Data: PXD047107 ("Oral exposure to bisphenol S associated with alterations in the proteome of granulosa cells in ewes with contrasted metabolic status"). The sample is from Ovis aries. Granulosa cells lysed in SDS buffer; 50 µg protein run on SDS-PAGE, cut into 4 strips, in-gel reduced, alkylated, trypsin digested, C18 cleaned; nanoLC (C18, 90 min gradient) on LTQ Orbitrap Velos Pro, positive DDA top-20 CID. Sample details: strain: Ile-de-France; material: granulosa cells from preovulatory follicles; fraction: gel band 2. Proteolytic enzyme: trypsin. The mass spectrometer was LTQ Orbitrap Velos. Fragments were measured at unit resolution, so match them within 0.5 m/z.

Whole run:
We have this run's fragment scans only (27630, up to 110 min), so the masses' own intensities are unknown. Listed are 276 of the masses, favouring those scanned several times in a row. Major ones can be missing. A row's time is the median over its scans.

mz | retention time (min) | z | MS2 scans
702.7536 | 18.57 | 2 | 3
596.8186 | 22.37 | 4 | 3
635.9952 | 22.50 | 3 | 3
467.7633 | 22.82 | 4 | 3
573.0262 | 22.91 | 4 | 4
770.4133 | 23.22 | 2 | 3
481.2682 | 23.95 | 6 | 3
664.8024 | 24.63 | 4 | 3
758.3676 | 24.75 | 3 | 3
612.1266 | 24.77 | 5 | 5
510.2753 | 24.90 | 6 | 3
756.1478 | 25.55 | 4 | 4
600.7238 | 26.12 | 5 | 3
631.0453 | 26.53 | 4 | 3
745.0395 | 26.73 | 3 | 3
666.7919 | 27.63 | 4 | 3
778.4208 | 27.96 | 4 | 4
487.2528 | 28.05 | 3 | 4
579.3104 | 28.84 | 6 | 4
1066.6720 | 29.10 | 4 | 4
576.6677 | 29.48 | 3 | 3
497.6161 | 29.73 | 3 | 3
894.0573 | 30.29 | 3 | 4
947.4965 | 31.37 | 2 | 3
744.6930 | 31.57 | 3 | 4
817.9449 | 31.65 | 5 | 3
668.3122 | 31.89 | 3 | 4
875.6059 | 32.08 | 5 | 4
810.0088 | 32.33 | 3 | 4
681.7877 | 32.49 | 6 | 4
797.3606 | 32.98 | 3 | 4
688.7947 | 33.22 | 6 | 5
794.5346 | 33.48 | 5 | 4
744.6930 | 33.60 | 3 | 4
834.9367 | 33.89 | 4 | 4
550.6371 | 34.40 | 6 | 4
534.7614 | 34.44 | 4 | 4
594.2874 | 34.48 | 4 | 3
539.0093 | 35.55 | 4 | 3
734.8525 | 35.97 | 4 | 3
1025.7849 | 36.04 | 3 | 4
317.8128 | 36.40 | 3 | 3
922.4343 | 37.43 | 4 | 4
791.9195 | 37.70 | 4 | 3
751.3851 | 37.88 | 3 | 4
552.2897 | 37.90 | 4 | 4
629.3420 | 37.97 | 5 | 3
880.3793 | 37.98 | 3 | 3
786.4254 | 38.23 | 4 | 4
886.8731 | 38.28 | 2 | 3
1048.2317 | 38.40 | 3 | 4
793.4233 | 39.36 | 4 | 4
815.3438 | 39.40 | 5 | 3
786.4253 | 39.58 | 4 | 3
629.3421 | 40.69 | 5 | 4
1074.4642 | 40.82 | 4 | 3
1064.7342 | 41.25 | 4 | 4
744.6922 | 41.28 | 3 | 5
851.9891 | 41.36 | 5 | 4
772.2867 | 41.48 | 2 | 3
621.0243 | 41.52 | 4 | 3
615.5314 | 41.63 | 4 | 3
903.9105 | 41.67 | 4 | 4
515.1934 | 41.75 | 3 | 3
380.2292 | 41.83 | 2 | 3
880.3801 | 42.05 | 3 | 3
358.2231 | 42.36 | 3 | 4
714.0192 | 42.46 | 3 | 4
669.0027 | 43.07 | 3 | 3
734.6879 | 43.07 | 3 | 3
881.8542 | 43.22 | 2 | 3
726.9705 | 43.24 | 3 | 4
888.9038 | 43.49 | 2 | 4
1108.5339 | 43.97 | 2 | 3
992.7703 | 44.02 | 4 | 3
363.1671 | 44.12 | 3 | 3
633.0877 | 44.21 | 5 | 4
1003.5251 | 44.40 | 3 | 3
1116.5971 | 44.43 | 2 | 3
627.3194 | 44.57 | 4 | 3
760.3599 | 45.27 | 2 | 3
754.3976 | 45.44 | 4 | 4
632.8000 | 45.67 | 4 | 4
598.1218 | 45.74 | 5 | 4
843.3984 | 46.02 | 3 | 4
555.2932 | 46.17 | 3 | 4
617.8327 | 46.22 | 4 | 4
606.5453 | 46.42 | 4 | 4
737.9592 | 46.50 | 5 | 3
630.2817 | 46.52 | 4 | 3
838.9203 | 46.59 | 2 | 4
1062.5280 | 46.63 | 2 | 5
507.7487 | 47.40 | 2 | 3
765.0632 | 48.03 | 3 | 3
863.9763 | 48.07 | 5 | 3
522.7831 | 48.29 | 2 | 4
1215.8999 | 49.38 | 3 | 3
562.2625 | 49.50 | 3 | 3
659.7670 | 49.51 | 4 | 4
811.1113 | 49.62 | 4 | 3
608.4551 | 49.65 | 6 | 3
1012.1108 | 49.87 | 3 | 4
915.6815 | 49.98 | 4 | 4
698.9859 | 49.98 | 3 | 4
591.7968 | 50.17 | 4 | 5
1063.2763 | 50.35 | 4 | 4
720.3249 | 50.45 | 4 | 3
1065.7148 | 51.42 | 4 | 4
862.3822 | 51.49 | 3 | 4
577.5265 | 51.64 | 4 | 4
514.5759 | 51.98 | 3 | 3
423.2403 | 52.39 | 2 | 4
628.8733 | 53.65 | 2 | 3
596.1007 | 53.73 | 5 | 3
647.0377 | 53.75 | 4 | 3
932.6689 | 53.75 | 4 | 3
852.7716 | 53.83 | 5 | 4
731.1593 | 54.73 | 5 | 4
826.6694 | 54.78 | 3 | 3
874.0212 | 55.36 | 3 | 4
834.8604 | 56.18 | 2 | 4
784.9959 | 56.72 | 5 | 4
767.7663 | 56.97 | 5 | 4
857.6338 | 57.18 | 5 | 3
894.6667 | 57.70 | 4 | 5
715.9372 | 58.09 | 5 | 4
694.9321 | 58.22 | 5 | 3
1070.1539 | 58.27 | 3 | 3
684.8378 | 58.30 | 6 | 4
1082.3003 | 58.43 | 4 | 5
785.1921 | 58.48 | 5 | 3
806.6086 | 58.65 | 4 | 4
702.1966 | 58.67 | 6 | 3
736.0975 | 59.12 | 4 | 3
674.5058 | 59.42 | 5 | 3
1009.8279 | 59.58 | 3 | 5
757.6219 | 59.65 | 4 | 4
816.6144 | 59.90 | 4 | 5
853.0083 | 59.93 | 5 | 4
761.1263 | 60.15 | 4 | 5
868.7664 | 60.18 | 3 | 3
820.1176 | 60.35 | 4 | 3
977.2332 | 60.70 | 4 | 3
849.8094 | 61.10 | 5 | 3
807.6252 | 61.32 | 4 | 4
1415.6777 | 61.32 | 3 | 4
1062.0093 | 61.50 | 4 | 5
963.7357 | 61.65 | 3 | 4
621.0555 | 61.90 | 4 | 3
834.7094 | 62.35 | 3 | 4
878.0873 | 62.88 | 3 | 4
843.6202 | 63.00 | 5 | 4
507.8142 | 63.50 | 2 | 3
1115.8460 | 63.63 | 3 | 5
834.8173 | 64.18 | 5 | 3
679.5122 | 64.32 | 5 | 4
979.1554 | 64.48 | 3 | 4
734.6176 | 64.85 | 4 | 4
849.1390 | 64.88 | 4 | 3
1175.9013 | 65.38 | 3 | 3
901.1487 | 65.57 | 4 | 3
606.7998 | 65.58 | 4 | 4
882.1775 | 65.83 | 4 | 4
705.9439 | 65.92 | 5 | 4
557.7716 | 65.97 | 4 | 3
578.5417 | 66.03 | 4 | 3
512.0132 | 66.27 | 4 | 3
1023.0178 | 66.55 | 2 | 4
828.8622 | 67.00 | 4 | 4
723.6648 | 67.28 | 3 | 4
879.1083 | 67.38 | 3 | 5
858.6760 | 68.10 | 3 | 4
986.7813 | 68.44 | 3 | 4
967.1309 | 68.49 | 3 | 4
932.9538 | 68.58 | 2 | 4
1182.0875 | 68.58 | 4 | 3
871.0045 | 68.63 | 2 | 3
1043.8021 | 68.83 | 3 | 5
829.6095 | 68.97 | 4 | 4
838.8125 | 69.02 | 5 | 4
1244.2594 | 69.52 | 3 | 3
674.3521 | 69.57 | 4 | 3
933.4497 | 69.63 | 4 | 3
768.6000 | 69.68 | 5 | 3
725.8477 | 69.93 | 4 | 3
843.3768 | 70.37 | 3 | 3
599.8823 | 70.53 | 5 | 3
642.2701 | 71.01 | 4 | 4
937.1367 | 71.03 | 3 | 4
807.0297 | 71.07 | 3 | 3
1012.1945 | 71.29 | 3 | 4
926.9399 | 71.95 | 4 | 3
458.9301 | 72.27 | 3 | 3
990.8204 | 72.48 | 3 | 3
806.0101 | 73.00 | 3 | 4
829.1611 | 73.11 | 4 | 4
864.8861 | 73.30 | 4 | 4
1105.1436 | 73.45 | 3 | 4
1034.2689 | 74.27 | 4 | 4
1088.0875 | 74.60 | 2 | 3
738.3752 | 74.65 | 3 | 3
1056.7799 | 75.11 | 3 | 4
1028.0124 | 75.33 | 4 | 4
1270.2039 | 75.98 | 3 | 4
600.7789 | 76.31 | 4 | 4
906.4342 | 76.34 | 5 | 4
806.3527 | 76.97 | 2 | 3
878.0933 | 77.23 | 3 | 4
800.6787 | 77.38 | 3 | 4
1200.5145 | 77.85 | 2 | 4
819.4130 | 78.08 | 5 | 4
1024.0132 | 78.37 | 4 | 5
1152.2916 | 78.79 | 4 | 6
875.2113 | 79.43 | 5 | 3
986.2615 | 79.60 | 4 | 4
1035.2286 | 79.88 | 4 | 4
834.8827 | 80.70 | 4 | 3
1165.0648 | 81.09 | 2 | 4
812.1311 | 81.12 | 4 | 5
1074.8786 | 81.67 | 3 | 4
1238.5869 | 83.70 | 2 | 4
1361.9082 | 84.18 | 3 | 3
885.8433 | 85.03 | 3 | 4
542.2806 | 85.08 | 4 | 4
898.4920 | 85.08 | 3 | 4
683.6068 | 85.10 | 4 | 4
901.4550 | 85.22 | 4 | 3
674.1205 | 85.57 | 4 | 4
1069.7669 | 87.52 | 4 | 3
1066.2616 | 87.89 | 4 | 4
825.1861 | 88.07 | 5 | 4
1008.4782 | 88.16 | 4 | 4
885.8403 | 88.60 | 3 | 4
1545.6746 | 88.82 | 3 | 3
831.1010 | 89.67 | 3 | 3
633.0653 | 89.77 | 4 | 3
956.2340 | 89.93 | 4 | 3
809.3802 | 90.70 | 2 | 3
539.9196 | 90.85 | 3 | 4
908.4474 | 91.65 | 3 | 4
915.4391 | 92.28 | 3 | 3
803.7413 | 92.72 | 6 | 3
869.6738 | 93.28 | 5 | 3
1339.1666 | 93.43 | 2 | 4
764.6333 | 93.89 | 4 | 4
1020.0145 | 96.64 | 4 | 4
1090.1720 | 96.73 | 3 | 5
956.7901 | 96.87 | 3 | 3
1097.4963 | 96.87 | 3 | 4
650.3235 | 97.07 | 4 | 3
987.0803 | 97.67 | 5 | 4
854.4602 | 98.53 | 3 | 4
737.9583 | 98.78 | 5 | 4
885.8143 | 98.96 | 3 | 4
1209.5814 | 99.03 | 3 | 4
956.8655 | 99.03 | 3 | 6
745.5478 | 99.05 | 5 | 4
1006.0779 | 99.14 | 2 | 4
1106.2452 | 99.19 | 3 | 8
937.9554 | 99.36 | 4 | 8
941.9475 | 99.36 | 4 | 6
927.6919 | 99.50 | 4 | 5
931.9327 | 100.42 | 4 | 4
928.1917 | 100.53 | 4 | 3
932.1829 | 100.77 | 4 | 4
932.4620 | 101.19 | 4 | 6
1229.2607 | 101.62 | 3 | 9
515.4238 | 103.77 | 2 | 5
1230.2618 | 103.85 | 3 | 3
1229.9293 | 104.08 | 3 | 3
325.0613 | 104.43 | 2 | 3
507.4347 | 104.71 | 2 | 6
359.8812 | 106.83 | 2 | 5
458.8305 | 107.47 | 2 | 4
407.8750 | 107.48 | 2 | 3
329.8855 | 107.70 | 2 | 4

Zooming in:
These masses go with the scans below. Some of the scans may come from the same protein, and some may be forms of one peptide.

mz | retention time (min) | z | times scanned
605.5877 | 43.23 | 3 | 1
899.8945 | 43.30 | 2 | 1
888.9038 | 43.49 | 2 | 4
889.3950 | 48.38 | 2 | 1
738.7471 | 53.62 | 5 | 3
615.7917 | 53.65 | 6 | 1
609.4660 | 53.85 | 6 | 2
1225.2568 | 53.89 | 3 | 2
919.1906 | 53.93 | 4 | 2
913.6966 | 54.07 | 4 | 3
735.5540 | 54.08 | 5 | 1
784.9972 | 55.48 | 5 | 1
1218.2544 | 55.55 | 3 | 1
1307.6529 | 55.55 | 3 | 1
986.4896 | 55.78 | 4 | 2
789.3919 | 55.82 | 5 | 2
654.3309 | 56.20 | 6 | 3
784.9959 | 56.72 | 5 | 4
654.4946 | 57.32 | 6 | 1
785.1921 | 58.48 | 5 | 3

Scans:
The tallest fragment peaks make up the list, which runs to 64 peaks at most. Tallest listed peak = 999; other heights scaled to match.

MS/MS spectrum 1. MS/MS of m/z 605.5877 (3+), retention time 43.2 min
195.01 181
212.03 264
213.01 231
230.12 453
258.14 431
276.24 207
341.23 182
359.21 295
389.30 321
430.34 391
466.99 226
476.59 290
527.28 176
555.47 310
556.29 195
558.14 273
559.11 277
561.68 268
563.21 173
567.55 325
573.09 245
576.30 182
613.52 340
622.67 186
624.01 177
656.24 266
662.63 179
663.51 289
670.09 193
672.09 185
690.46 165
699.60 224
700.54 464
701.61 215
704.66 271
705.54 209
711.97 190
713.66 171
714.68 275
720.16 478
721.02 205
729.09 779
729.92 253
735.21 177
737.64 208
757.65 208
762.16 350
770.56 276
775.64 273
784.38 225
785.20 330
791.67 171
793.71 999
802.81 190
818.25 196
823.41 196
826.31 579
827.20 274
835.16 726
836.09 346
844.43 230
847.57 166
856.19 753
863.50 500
Explained peaks: 230.12 b2, 276.24 y2, 359.21 b3, 389.30 y3, 567.55 y14^3, 573.09 y9^2, 613.52 y5, 672.09 y11^2, 700.54 y6, 701.61 y6+i, 729.09 y12^2, 770.56 b13^2, 793.71 y13^2, 835.16 b14^2, 863.50 y7
Leading candidate: DNENVVNEYSSHLEK plus a calcium ion in place of two protons (+37.947 Da), site not determined 0.90

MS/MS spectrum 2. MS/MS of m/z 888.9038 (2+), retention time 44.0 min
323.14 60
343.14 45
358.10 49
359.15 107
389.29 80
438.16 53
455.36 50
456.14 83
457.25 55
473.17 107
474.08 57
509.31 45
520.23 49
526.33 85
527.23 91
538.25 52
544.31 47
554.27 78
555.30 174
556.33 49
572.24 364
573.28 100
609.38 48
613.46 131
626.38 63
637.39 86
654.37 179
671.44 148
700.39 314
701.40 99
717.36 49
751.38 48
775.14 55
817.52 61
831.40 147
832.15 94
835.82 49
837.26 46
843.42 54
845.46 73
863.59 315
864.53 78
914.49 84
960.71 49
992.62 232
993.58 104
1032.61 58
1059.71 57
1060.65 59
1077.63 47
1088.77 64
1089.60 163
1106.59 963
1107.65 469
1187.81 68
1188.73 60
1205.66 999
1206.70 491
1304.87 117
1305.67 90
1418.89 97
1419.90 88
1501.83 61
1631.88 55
Relative to scan 1, this peptide measures about 37.95 Da lighter. Recurring here: scan 1's b3, y3, y5, y6 and y7.
Explained peaks: 359.15 b3, 389.29 y3, 455.36 b4-H2O, 456.14 b4-NH3, 473.17 b4, 509.31 y4-NH3, 526.33 y4, 544.31 a5, 554.27 b5-H2O, 555.30 b5-NH3, 556.33 b5-NH3+i, 572.24 b5, 573.28 b5+i, 613.46 y5, 654.37 b6-NH3, 671.44 b6, 700.39 y6, 701.40 y6+i, 831.40 y14^2, 845.46 y7-H2O, 863.59 y7, 864.53 y7+i, 914.49 b8, 992.62 y8, 993.58 y8+i, 1059.71 b9-H2O, 1060.65 b9-NH3, 1077.63 b9, 1088.77 y9-H2O, 1089.60 y9-NH3, 1106.59 y9, 1107.65 y9+i, 1187.81 y10-H2O, 1205.66 y10, 1206.70 y10+i, 1304.87 y11, 1418.89 y12, 1419.90 y12+i, 1501.83 b13
Leading candidate: DNENVVNEYSSHLEK 0.99

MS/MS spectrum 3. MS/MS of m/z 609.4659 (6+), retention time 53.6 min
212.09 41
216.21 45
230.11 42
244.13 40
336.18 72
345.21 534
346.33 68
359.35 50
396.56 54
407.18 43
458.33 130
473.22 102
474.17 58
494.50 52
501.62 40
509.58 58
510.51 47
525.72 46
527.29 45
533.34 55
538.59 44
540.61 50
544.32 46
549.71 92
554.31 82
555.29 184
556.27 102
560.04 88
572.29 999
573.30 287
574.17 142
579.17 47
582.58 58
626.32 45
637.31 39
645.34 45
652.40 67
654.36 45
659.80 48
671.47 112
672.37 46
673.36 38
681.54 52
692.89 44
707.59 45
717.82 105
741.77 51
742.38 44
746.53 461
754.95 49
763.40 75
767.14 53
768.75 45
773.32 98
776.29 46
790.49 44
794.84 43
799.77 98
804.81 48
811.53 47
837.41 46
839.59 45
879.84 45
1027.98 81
Explained peaks: 212.09 b2-H2O, 230.11 b2, 345.21 y3, 458.33 y4, 473.22 b4, 554.31 b5-H2O or y5-H2O, 555.29 b5-NH3 or y5-NH3, 572.29 b5 or y5, 671.47 b6, 672.37 b6+i, 717.82 y18^3, 773.32 y7
Leading candidate: DNENVVNEYSSHLEKHQLYIHETVNSNIPTK 0.90

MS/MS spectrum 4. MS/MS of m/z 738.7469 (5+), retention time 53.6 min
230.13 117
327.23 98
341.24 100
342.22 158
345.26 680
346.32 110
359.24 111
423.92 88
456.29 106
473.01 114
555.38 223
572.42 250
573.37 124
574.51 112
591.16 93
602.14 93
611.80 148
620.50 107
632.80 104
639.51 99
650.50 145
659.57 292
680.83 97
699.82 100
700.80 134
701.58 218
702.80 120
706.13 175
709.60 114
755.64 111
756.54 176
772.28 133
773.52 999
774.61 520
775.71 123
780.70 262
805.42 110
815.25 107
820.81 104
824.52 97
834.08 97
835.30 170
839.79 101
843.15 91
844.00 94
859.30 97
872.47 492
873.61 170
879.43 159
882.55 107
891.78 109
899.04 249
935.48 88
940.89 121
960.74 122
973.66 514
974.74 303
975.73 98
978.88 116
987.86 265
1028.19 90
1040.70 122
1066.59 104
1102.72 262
Against scan 3, the neutral mass is about 37.95 Da heavier. Shared peaks include that scan's b2, y3 and y7.
Explained peaks: 230.13 b2, 341.24 b3-H2O, 342.22 b3-NH3, 345.26 y3, 359.24 b3, 456.29 b4-NH3, 555.38 y5-NH3 or b5-NH3, 572.42 y5, 573.37 y5+i, 620.50 y11^2, 659.57 y6, 756.54 y7-NH3, 773.52 y7, 774.61 y7+i, 815.25 y14^2, 872.47 y8, 873.61 y8+i, 899.04 b15^2, 973.66 y9, 974.74 y9+i, 1102.72 y10
Leading candidate: DNENVVNEYSSHLEKHQLYIHETVNSNIPTK + a calcium ion in place of two protons (+37.947 Da) (site open) 0.90

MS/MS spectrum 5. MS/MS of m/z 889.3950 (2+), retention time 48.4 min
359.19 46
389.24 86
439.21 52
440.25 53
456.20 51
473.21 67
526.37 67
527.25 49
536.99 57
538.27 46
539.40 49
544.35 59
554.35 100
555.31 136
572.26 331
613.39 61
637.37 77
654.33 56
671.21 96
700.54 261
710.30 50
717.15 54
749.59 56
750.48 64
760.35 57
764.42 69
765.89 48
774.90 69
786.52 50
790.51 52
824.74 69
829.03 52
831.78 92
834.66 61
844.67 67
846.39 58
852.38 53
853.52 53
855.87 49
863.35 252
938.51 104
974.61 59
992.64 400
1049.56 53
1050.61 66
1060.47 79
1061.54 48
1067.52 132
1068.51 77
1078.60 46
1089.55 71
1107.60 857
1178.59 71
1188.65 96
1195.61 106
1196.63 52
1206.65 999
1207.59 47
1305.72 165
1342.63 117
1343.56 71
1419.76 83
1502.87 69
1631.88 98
Against scan 2, the neutral mass is about 0.98 Da heavier. Recurring here: scan 2's b6, y3, y4, y5, y6, y7, y8 and y14^2.
Explained peaks: 359.19 b3, 389.24 y3, 456.20 b4-NH3, 473.21 b4, 526.37 y4, 544.35 a5, 554.35 b5-H2O or y9^2, 555.31 b5-NH3, 572.26 b5, 613.39 y5, 654.33 b6-NH3, 671.21 b6, 700.54 y6, 774.90 y13^2, 786.52 b7, 831.78 y14^2, 846.39 y7-NH3, 863.35 y7, 974.61 y8-H2O, 992.64 y8, 1050.61 a9, 1060.47 b9-H2O, 1078.60 b9, 1089.55 y9-H2O, 1107.60 y9, 1188.65 y10-H2O, 1206.65 y10, 1207.59 y10+i, 1305.72 y11, 1419.76 y12, 1502.87 b13, 1631.88 b14
Leading candidate: DNENVVN(+0.98)EYSSHLEK 0.99

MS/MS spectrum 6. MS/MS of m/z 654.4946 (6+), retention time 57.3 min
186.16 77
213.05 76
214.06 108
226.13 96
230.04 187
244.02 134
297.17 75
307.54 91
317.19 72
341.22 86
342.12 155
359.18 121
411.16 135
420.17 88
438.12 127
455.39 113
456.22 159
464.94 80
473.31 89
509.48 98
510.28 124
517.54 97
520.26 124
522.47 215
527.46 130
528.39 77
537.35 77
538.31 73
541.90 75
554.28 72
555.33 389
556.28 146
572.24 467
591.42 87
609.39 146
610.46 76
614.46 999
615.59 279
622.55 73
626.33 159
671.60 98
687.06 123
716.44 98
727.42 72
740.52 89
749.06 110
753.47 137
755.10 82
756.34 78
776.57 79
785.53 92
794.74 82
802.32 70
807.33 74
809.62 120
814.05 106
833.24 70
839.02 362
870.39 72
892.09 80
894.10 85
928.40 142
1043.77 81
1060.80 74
Compared with scan 5, the neutral mass is about 2144.15 Da heavier. Recurring here: that scan's b3, b4 and b5.
Explained peaks: 213.05 b2-NH3, 230.04 b2, 341.22 b3-H2O, 342.12 b3-NH3, 359.18 b3, 464.94 y8^2, 473.31 b4, 522.47 y9^2, 554.28 b5-H2O, 572.24 b5, 614.46 y5, 615.59 y5+i, 622.55 y11^2, 687.06 y12^2, 727.42 y6
Leading candidate: DNENVVNEYSSHLEKHQLYIHETVN(+0.98)SNIPTKLR 0.80; or DNENVVNEYSSHLEKHQLYIHETVNSN(+0.98)IPTKLR 0.10

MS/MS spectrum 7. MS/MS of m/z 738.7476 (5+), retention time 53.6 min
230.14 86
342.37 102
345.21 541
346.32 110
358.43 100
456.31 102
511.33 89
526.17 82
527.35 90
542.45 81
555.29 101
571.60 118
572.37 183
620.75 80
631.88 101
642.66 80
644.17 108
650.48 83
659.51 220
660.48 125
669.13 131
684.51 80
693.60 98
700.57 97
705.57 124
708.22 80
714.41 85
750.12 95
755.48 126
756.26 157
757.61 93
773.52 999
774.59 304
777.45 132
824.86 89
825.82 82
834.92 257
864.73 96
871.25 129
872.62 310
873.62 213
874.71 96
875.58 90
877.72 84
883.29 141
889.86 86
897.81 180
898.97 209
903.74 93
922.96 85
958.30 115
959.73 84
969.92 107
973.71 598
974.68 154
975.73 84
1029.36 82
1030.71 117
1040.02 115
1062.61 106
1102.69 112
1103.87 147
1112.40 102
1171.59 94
Explained peaks: 230.14 b2, 345.21 y3, 555.29 b5-NH3, 572.37 b5 or y5, 620.75 y11^2, 659.51 y6, 660.48 y6+i, 755.48 y7-H2O or y19^3, 773.52 y7, 774.59 y7+i, 834.92 b14^2, 872.62 y8, 873.62 y8+i, 898.97 b15^2, 973.71 y9, 974.68 y9+i, 1102.69 y10
Leading candidate: DNENVVNEYSSHLEKHQLYIHETVNSNIPTK and a calcium ion in place of two protons (+37.947 Da), position not fixed by the fragments 0.40

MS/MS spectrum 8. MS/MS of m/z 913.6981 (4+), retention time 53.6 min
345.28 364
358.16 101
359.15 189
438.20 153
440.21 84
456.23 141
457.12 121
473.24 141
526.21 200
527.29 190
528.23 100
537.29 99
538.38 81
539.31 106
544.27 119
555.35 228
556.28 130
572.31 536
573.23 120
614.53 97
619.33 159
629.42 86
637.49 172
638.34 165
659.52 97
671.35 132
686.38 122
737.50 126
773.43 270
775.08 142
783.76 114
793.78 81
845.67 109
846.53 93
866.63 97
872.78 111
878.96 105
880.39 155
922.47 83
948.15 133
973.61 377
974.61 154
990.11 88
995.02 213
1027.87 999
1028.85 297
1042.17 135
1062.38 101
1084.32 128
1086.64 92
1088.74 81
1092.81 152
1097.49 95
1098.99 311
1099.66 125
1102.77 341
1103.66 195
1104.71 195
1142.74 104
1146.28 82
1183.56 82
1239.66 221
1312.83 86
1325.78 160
Same neutral mass as scan 3, at another charge and at about the same time. Shared peaks include that scan's b4, b6, y3 and y7.
Explained peaks: 345.28 y3, 359.15 b3, 456.23 b4-NH3, 473.24 b4, 544.27 a5, 555.35 y5-NH3 or b5-NH3, 572.31 b5 or y5, 659.52 y6, 671.35 b6, 773.43 y7, 878.96 y15^2, 973.61 y9, 974.61 y9+i, 1027.87 y26^3 or b26^3, 1098.99 y28^3, 1102.77 y10, 1103.66 y10+i, 1239.66 y11
Leading candidate: DNENVVNEYSSHLEKHQLYIHETVNSNIPTK 0.90

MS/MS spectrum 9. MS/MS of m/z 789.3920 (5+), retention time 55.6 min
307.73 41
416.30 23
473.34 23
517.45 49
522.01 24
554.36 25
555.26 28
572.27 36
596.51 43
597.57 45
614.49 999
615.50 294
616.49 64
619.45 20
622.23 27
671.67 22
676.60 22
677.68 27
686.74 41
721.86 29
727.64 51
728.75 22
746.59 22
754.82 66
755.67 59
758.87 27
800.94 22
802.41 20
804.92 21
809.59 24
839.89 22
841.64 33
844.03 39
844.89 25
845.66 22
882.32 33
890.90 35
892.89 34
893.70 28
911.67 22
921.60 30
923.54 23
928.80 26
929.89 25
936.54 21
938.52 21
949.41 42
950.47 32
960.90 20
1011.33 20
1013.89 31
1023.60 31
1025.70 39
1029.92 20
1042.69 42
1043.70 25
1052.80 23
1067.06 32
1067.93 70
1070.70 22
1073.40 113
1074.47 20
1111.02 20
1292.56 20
Explained peaks: 416.30 y3, 473.34 b4, 517.45 y4, 555.26 b5-NH3, 572.27 b5, 596.51 y5-H2O, 614.49 y5, 615.50 y5+i, 727.64 y6, 728.75 y6+i, 841.64 y7, 936.54 b8, 1023.60 b17^2, 1025.70 y9-NH3, 1042.69 y9, 1043.70 y9+i
Leading candidate: DNENVVNEYSSHLEKHQLYIHETVNSNIPTKLR, carrying a sodium ion in place of a proton (+21.982 Da) at an undetermined site 0.90

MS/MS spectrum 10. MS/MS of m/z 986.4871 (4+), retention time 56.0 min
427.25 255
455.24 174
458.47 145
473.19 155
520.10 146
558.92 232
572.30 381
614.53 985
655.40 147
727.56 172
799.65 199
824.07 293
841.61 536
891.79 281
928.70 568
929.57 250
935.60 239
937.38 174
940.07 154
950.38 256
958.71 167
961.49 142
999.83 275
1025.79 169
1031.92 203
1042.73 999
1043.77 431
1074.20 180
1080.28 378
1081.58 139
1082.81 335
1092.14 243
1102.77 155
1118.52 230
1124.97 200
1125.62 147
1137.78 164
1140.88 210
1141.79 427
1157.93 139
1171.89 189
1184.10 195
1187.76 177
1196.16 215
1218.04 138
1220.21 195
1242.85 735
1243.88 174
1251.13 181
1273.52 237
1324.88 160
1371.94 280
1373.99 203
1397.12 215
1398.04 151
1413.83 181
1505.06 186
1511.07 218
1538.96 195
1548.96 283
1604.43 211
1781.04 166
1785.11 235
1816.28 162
Explained peaks: 455.24 b4-H2O, 473.19 b4, 572.30 b5, 614.53 y5, 727.56 y6, 841.61 y7, 928.70 y8, 929.57 y8+i, 1025.79 y9-NH3, 1042.73 y9, 1043.77 y9+i, 1080.28 b18^2, 1124.97 y28^3, 1141.79 y10, 1157.93 y29^3, 1218.04 b20^2, 1242.85 y11, 1243.88 y11+i, 1371.94 y12, 1781.04 b15, 1785.11 y15
Leading candidate: DNENVVNEYSSHLEKHQLYIHETVNSNIPTKLR with a sodium ion in place of a proton (+21.982 Da); the site is not settled 0.40

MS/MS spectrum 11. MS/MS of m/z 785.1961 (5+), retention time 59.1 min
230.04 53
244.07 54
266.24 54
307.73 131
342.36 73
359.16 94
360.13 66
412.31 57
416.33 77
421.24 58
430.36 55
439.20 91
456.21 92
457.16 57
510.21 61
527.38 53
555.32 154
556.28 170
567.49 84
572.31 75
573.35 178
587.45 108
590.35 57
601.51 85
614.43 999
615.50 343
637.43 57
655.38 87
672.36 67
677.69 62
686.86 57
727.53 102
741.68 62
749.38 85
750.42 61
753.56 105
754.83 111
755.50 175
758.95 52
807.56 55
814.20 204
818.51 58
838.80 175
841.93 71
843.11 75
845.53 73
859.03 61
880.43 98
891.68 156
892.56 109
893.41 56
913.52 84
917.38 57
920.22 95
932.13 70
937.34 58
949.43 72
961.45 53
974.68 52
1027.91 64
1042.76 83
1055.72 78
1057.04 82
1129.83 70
Against scan 9, the neutral mass is about 20.98 Da lighter. Recurring here: scan 9's y3, y5, y6 and y9.
Explained peaks: 230.04 b2, 307.73 y5^2, 359.16 b3, 416.33 y3, 456.21 b4-H2O, 555.32 b5-H2O, 556.28 b5-NH3, 573.35 b5, 614.43 y5, 615.50 y5+i, 655.38 b6-NH3, 672.36 b6, 727.53 y6, 880.43 b15^2, 920.22 y23^3, 1042.76 y9
Leading candidate: DNEN(+0.98)VVNEYSSHLEKHQLYIHETVNSNIPTKLR 0.50; or DN(+0.98)ENVVNEYSSHLEKHQLYIHETVNSNIPTKLR 0.30; or DNENVVNEYSSHLEKHQLYIHETVNSNIPTKLR with an M+1 precursor 0.10

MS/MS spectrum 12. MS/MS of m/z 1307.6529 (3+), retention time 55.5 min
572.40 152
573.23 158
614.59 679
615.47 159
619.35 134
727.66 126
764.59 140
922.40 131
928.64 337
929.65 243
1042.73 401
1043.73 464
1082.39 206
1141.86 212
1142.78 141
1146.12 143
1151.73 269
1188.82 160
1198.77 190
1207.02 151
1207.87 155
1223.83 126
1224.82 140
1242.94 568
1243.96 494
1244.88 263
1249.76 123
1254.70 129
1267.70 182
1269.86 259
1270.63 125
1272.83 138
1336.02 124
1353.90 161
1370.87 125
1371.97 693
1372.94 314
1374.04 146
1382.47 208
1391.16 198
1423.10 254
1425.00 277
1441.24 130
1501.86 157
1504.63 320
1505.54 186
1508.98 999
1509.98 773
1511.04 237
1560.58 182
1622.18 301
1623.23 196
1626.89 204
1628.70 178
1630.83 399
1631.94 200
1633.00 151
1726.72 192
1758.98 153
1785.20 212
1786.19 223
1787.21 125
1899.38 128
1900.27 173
Relative to scan 9, the neutral mass is about 21.99 Da lighter. Shared peaks include scan 9's b5, y5, y6 and y9.
Explained peaks: 572.40 b5, 614.59 y5, 615.47 y5+i, 727.66 y6, 928.64 y8, 929.65 y8+i, 1042.73 y9, 1082.39 y18^2, 1141.86 y10, 1142.78 y10+i, 1242.94 y11, 1243.96 y11+i, 1336.02 y22^2, 1353.90 y12-H2O, 1371.97 y12, 1372.94 y12+i, 1423.10 y24^2, 1501.86 b13, 1504.63 y25^2, 1508.98 y13, 1509.98 y13+i, 1622.18 y14, 1623.23 y14+i, 1630.83 b14, 1631.94 b14+i, 1758.98 b15, 1785.20 y15, 1786.19 y15+i
Leading candidate: DNENVVNEYSSHLEKHQLYIHETVNSNIPTKLR 0.99

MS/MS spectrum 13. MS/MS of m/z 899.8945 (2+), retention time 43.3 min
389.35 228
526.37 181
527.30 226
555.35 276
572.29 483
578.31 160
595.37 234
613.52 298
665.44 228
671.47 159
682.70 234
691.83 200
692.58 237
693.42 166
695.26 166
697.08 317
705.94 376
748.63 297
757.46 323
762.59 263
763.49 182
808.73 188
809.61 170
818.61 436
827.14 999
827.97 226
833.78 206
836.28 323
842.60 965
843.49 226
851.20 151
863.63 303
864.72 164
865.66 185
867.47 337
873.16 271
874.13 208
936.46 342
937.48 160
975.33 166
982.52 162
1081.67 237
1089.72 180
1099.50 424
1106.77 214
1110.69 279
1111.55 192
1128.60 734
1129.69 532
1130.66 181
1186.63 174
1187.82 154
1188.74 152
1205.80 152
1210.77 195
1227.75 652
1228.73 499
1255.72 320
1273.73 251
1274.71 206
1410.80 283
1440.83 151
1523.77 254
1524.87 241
Compared with scan 2, this peptide measures about 21.98 Da heavier. Shared peaks include that scan's b5, b6, y3, y4, y5 and y7. Shifted by that mass: that scan's b8 to 936.46, b9 to 1099.50, b13 to 1523.77, y9 to 1128.60, y10 to 1227.75.
Explained peaks: 389.35 y3, 526.37 y4, 555.35 b5-NH3, 572.29 b5, 595.37 y5-H2O, 613.52 y5, 671.47 b6, 705.94 b12^2, 762.59 b13^2, 827.14 b14^2, 842.60 y14^2, 863.63 y7, 864.72 y7+i, 936.46 b8, 937.48 b8+i, 1081.67 b9-H2O, 1099.50 b9, 1110.69 y9-H2O, 1111.55 y9-H2O+i, 1128.60 y9, 1129.69 y9+i, 1186.63 b10, 1187.82 b10+i, 1227.75 y10, 1228.73 y10+i, 1273.73 b11, 1274.71 b11+i, 1410.80 b12, 1440.83 y12, 1523.77 b13, 1524.87 b13+i
Leading candidate: DNENVVNEYSSHLEK + a sodium ion in place of a proton (+21.982 Da) (site open) 0.90

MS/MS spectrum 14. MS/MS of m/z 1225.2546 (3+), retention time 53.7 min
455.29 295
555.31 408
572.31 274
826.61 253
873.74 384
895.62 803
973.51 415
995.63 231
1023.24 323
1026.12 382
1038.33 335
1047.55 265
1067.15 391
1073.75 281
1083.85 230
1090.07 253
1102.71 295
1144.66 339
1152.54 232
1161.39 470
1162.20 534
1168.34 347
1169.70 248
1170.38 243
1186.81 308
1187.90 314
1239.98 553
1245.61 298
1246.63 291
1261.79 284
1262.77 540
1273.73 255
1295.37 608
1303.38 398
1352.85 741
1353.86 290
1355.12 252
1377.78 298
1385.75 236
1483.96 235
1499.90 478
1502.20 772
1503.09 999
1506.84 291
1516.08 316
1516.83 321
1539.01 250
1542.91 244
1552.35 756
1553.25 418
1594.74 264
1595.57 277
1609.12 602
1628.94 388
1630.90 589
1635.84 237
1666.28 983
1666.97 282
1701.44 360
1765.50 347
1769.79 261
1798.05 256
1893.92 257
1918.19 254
Explained peaks: 455.29 b4-H2O, 555.31 b5-NH3 or y5-NH3, 572.31 b5 or y5, 973.51 y9, 1102.71 y10, 1152.54 b19-H2O^2, 1161.39 b19^2, 1239.98 y11, 1245.61 a11, 1273.73 b11, 1352.85 y12, 1353.86 y12+i, 1502.20 y25^2, 1506.84 b13-NH3, 1516.08 y13, 1542.91 b26-H2O^2 or y26-H2O^2, 1609.12 b27^2, 1628.94 y14, 1635.84 b14-NH3, 1893.92 y16
Leading candidate: DNENVVNEYSSHLEKHQLYIHETVNSNIPTK, carrying a sodium ion in place of a proton (+21.982 Da) at an undetermined site 0.40

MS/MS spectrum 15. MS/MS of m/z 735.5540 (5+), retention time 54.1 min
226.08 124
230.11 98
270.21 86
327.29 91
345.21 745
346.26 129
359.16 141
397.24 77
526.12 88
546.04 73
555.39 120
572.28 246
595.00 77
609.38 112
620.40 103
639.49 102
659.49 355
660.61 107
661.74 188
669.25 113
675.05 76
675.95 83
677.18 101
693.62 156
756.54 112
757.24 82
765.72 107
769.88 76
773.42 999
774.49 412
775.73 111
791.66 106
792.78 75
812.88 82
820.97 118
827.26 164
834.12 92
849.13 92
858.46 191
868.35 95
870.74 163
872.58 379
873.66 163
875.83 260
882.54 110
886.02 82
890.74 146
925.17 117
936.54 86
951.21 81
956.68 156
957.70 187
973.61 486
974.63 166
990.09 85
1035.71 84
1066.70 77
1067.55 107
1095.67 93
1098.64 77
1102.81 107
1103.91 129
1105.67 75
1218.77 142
Against scan 8, this peptide measures about 21.97 Da heavier. The peaks in common include scan 8's b3, y3, y6, y7 and y9.
Explained peaks: 230.11 b2, 345.21 y3, 359.16 b3, 555.39 y5-NH3, 572.28 b5 or y5, 620.40 y11^2, 659.49 y6, 660.61 y6+i, 675.05 y17^3, 773.42 y7, 774.49 y7+i, 872.58 y8, 873.66 y8+i, 936.54 b8, 973.61 y9, 974.63 y9+i
Leading candidate: DNENVVNEYSSHLEKHQLYIHETVNSNIPTK with a sodium ion in place of a proton (+21.982 Da); the site is not settled 0.90

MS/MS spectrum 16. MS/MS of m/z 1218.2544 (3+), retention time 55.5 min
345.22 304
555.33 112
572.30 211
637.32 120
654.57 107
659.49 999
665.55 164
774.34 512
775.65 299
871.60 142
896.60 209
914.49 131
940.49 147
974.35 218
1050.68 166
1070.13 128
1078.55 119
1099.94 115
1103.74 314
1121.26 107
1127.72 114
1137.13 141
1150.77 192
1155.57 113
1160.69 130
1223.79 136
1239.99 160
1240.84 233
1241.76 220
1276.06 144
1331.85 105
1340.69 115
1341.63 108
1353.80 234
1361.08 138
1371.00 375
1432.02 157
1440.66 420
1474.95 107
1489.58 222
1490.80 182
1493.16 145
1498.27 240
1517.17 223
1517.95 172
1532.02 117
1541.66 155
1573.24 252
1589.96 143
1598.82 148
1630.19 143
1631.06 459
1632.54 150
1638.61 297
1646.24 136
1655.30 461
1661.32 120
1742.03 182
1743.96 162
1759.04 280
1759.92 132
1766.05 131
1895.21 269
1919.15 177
Explained peaks: 345.22 y3, 555.33 b5-NH3 or y5-H2O, 572.30 b5, 774.34 y7, 896.60 b8-H2O, 914.49 b8, 1103.74 y10, 1150.77 b19^2, 1223.79 y11-NH3 or a11, 1240.84 y11, 1241.76 y11+i, 1276.06 b21^2, 1353.80 y12, 1440.66 b24^2, 1517.17 y13, 1532.02 b26-H2O^2, 1541.66 y26^2, 1630.19 y14, 1631.06 b14, 1759.04 b15, 1759.92 b15+i, 1895.21 y16
Leading candidate: DNENVVNEYSSHLEKHQLYIHETVNSN(+0.98)IPTK 0.45; or DNENVVNEYSSHLEKHQLYIHETVN(+0.98)SNIPTK 0.40

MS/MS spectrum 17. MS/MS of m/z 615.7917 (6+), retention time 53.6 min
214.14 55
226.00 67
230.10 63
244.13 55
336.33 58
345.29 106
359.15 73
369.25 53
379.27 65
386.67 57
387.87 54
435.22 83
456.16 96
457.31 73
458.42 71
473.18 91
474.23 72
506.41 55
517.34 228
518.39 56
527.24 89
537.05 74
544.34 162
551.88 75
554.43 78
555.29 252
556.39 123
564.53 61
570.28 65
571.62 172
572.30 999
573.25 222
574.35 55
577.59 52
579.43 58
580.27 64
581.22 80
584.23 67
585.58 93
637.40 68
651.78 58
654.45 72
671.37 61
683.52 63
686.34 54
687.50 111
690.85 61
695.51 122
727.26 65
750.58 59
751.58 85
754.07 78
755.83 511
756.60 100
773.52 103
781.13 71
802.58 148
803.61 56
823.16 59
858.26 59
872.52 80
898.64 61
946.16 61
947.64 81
Explained peaks: 230.10 b2, 345.29 y3, 359.15 b3, 456.16 b4-NH3, 473.18 b4, 551.88 y10^2, 555.29 b5-NH3 or y5-NH3, 572.30 b5 or y5, 671.37 b6, 751.58 b13^2, 773.52 y7, 872.52 y8, 947.64 y16^2
Leading candidate: DNENVVNEYSSHLEKHQLYIHETVNSNIPTK + a calcium ion in place of two protons (+37.947 Da) (site open) 0.40

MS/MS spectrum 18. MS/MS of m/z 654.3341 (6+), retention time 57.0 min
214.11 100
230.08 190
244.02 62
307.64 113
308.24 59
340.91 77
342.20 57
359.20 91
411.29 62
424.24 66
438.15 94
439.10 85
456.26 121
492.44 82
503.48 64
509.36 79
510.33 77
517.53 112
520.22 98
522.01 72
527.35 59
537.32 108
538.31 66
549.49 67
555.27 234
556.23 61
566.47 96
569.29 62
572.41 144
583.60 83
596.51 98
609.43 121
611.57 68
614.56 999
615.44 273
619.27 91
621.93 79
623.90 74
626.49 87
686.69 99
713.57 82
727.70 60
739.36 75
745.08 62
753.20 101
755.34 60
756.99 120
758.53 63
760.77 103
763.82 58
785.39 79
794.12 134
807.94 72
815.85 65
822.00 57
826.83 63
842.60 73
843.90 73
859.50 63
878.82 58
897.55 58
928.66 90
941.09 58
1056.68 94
Same neutral mass as scan 12, at another charge. Recurring here: that scan's b5, y5, y6 and y8.
Explained peaks: 230.08 b2, 342.20 b3-NH3, 359.20 b3, 456.26 b4-NH3, 517.53 y4, 522.01 y9^2, 555.27 b5-NH3, 556.23 b5-NH3+i, 572.41 b5, 596.51 y5-H2O, 614.56 y5, 615.44 y5+i, 686.69 y12^2, 727.70 y6, 785.39 b7, 897.55 b8-NH3, 928.66 y8
Leading candidate: DNENVVNEYSSHLEKHQLYIHETVNSNIPTKLR 0.90

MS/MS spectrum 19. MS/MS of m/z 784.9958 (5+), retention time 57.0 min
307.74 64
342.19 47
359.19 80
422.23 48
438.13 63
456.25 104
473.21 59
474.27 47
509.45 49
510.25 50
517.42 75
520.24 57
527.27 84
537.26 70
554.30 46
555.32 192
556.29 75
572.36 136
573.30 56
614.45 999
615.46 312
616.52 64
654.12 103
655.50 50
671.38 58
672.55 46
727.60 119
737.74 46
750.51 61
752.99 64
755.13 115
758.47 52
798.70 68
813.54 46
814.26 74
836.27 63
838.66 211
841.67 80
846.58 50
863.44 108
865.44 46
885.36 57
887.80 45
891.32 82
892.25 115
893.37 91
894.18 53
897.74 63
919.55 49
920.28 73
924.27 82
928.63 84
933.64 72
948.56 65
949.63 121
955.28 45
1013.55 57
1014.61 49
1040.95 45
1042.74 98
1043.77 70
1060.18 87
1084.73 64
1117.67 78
Same neutral mass as scan 12, in a different charge state. Shared peaks include scan 12's b5, y5, y6, y8 and y9.
Explained peaks: 307.74 y5^2, 342.19 b3-NH3, 359.19 b3, 456.25 b4-NH3, 473.21 b4, 517.42 y4, 554.30 b5-H2O, 555.32 b5-NH3, 556.29 b5-NH3+i, 572.36 b5, 573.30 b5+i, 614.45 y5, 615.46 y5+i, 671.38 b6, 727.60 y6, 755.13 y13^2, 841.67 y7, 928.63 y8, 948.56 b16^2, 949.63 y16^2, 1042.74 y9, 1043.77 y9+i
Leading candidate: DNENVVNEYSSHLEKHQLYIHETVNSNIPTKLR 0.99

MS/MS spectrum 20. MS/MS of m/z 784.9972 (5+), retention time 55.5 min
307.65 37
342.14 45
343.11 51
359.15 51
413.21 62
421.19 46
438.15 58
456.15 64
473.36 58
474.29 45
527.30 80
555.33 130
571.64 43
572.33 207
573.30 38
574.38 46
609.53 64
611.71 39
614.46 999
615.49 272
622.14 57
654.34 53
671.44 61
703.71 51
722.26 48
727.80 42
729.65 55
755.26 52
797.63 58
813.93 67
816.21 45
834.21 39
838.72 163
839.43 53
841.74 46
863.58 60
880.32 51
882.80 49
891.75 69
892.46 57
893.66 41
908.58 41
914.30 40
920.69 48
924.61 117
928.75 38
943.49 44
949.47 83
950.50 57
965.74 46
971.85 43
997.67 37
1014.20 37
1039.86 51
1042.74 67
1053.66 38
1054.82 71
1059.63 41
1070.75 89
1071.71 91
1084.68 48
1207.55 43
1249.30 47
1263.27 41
Same precursor as scan 19, but 2 min earlier. The peaks in common include that scan's b3, b4, b5, b6, y5, y7, y8 and y9.
Explained peaks: 359.15 b3, 473.36 b4, 555.33 b5-NH3, 572.33 b5, 573.30 b5+i, 614.46 y5, 615.49 y5+i, 671.44 b6, 841.74 y7, 928.75 y8, 1042.74 y9
Leading candidate: DNENVVNEYSSHLEKHQLYIHETVNSNIPTKLR 0.99

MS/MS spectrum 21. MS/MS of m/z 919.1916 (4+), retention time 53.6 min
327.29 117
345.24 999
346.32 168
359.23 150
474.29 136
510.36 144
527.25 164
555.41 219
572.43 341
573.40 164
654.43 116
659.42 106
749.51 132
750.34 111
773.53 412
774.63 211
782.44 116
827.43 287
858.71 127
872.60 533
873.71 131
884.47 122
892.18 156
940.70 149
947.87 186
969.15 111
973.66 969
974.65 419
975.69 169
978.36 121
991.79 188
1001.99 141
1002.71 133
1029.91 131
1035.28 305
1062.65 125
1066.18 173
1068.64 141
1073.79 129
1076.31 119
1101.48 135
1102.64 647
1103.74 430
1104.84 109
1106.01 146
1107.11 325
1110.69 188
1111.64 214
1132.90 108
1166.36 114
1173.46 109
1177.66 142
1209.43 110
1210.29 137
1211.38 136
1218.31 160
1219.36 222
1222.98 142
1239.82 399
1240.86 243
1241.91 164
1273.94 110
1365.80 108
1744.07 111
The same neutral mass as scan 15, in a different charge state and at about the same time. The peaks in common include that scan's b3, y3, y6, y7, y8 and y9.
Explained peaks: 327.29 y3-H2O, 345.24 y3, 359.23 b3, 555.41 y5-NH3, 572.43 y5, 573.40 y5+i, 654.43 b6-NH3, 659.42 y6, 773.53 y7, 774.63 y7+i, 872.60 y8, 873.71 y8+i, 947.87 y16^2, 973.66 y9, 974.65 y9+i, 1001.99 y25^3, 1035.28 y26^3 or b26^3, 1076.31 y18^2, 1102.64 y10, 1103.74 y10+i, 1106.01 y28^3, 1110.69 b28^3, 1132.90 y19^2, 1218.31 b20^2, 1239.82 y11, 1240.86 y11+i
Leading candidate: DNENVVNEYSSHLEKHQLYIHETVNSNIPTK and a sodium ion in place of a proton (+21.982 Da), position not fixed by the fragments 0.90

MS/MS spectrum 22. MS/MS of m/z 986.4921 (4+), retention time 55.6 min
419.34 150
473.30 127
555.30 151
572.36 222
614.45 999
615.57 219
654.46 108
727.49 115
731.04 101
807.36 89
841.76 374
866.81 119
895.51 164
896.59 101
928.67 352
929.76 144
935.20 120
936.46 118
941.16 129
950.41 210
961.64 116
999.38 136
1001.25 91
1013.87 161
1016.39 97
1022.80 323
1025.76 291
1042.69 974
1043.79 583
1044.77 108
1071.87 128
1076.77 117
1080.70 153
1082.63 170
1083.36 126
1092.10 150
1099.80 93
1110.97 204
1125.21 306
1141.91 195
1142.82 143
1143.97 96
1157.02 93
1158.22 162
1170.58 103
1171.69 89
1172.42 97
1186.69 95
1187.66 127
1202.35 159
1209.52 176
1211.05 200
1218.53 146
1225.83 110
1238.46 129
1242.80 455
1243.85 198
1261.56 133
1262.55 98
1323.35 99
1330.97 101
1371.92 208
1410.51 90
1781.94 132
Explained peaks: no assignments
Leading candidate: no confident match

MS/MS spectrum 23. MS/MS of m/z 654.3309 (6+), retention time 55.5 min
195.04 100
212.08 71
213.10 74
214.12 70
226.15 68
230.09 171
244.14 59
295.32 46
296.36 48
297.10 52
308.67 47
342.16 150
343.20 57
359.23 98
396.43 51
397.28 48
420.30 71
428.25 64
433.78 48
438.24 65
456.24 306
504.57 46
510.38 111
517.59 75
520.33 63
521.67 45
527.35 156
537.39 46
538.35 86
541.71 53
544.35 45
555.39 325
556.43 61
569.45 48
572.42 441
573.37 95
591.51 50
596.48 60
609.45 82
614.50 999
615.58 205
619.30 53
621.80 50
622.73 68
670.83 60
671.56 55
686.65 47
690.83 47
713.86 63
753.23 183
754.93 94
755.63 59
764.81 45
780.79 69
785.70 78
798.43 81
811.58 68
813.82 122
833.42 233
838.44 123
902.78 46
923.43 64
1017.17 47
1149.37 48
Same neutral mass as scan 19, at another charge. Shared peaks include scan 19's b3, b5, b6, y4, y5 and y13^2.
Explained peaks: 230.09 b2, 342.16 b3-NH3, 359.23 b3, 456.24 b4-NH3, 517.59 y4, 555.39 b5-NH3, 556.43 b5-NH3+i, 572.42 b5, 573.37 b5+i, 596.48 y5-H2O, 614.50 y5, 615.58 y5+i, 671.56 b6, 754.93 y13^2
Leading candidate: DNENVVNEYSSHLEKHQLYIHETVNSNIPTKLR 0.90

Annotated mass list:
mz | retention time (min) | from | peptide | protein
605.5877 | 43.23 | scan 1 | DNENVVNEYSSHLEK with a calcium ion in place of two protons (+37.947 Da) (unlocalised) | Fibrinogen beta chain (A0A836CUX2)
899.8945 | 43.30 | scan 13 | DNENVVNEYSSHLEK plus a sodium ion in place of a proton (+21.982 Da), site not determined | Fibrinogen beta chain (A0A836CUX2)
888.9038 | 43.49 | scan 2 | DNENVVNEYSSHLEK | Fibrinogen beta chain (A0A836CUX2)
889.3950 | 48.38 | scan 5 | DNENVVN(+0.98)EYSSHLEK | Fibrinogen beta chain (A0A836CUX2)
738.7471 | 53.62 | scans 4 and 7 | DNENVVNEYSSHLEKHQLYIHETVNSNIPTK with a calcium ion in place of two protons (+37.947 Da) (unlocalised) | Fibrinogen beta chain (A0A836CUX2)
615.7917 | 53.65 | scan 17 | DNENVVNEYSSHLEKHQLYIHETVNSNIPTK, carrying a calcium ion in place of two protons (+37.947 Da) at an undetermined site (only a guess) | Fibrinogen beta chain (A0A836CUX2), if the peptide is right
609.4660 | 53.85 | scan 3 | DNENVVNEYSSHLEKHQLYIHETVNSNIPTK | Fibrinogen beta chain (A0A836CUX2)
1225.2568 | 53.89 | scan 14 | DNENVVNEYSSHLEKHQLYIHETVNSNIPTK with a sodium ion in place of a proton (+21.982 Da) (unlocalised) (only a guess) | Fibrinogen beta chain (A0A836CUX2), if the peptide is right
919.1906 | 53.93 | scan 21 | DNENVVNEYSSHLEKHQLYIHETVNSNIPTK with a sodium ion in place of a proton (+21.982 Da) (unlocalised) | Fibrinogen beta chain (A0A836CUX2)
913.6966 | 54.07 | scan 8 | DNENVVNEYSSHLEKHQLYIHETVNSNIPTK | Fibrinogen beta chain (A0A836CUX2)
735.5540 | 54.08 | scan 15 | DNENVVNEYSSHLEKHQLYIHETVNSNIPTK with a sodium ion in place of a proton (+21.982 Da) (unlocalised) | Fibrinogen beta chain (A0A836CUX2)
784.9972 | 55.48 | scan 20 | DNENVVNEYSSHLEKHQLYIHETVNSNIPTKLR | Fibrinogen beta chain (A0A836CUX2)
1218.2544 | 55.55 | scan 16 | DNENVVNEYSSHLEKHQLYIHETVNSN(+0.98)IPTK (site uncertain) | Fibrinogen beta chain (A0A836CUX2)
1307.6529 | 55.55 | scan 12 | DNENVVNEYSSHLEKHQLYIHETVNSNIPTKLR | Fibrinogen beta chain (A0A836CUX2)
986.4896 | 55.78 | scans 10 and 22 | DNENVVNEYSSHLEKHQLYIHETVNSNIPTKLR and a sodium ion in place of a proton (+21.982 Da), position not fixed by the fragments (only a guess) | Fibrinogen beta chain (A0A836CUX2), if the peptide is right
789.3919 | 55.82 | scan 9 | DNENVVNEYSSHLEKHQLYIHETVNSNIPTKLR plus a sodium ion in place of a proton (+21.982 Da), site not determined | Fibrinogen beta chain (A0A836CUX2)
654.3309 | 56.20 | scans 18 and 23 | DNENVVNEYSSHLEKHQLYIHETVNSNIPTKLR | Fibrinogen beta chain (A0A836CUX2)
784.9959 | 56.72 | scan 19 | DNENVVNEYSSHLEKHQLYIHETVNSNIPTKLR | Fibrinogen beta chain (A0A836CUX2)
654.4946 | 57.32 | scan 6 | DNENVVNEYSSHLEKHQLYIHETVN(+0.98)SNIPTKLR (site uncertain) | Fibrinogen beta chain (A0A836CUX2)
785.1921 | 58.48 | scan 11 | DNEN(+0.98)VVNEYSSHLEKHQLYIHETVNSNIPTKLR (modification uncertain) | Fibrinogen beta chain (A0A836CUX2)

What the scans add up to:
- Scans 1, 2, 3, 4, 5, 6, 8, 9, 11, 12, 13, 15, 16, 18, 19, 20, 21 and 23: 3 peptides of Fibrinogen beta chain (JEQ12_007054, A0A836CUX2). These scans cover residues 167-199 of its 494 residues. Scans 7, 10, 14 and 17 may belong here too.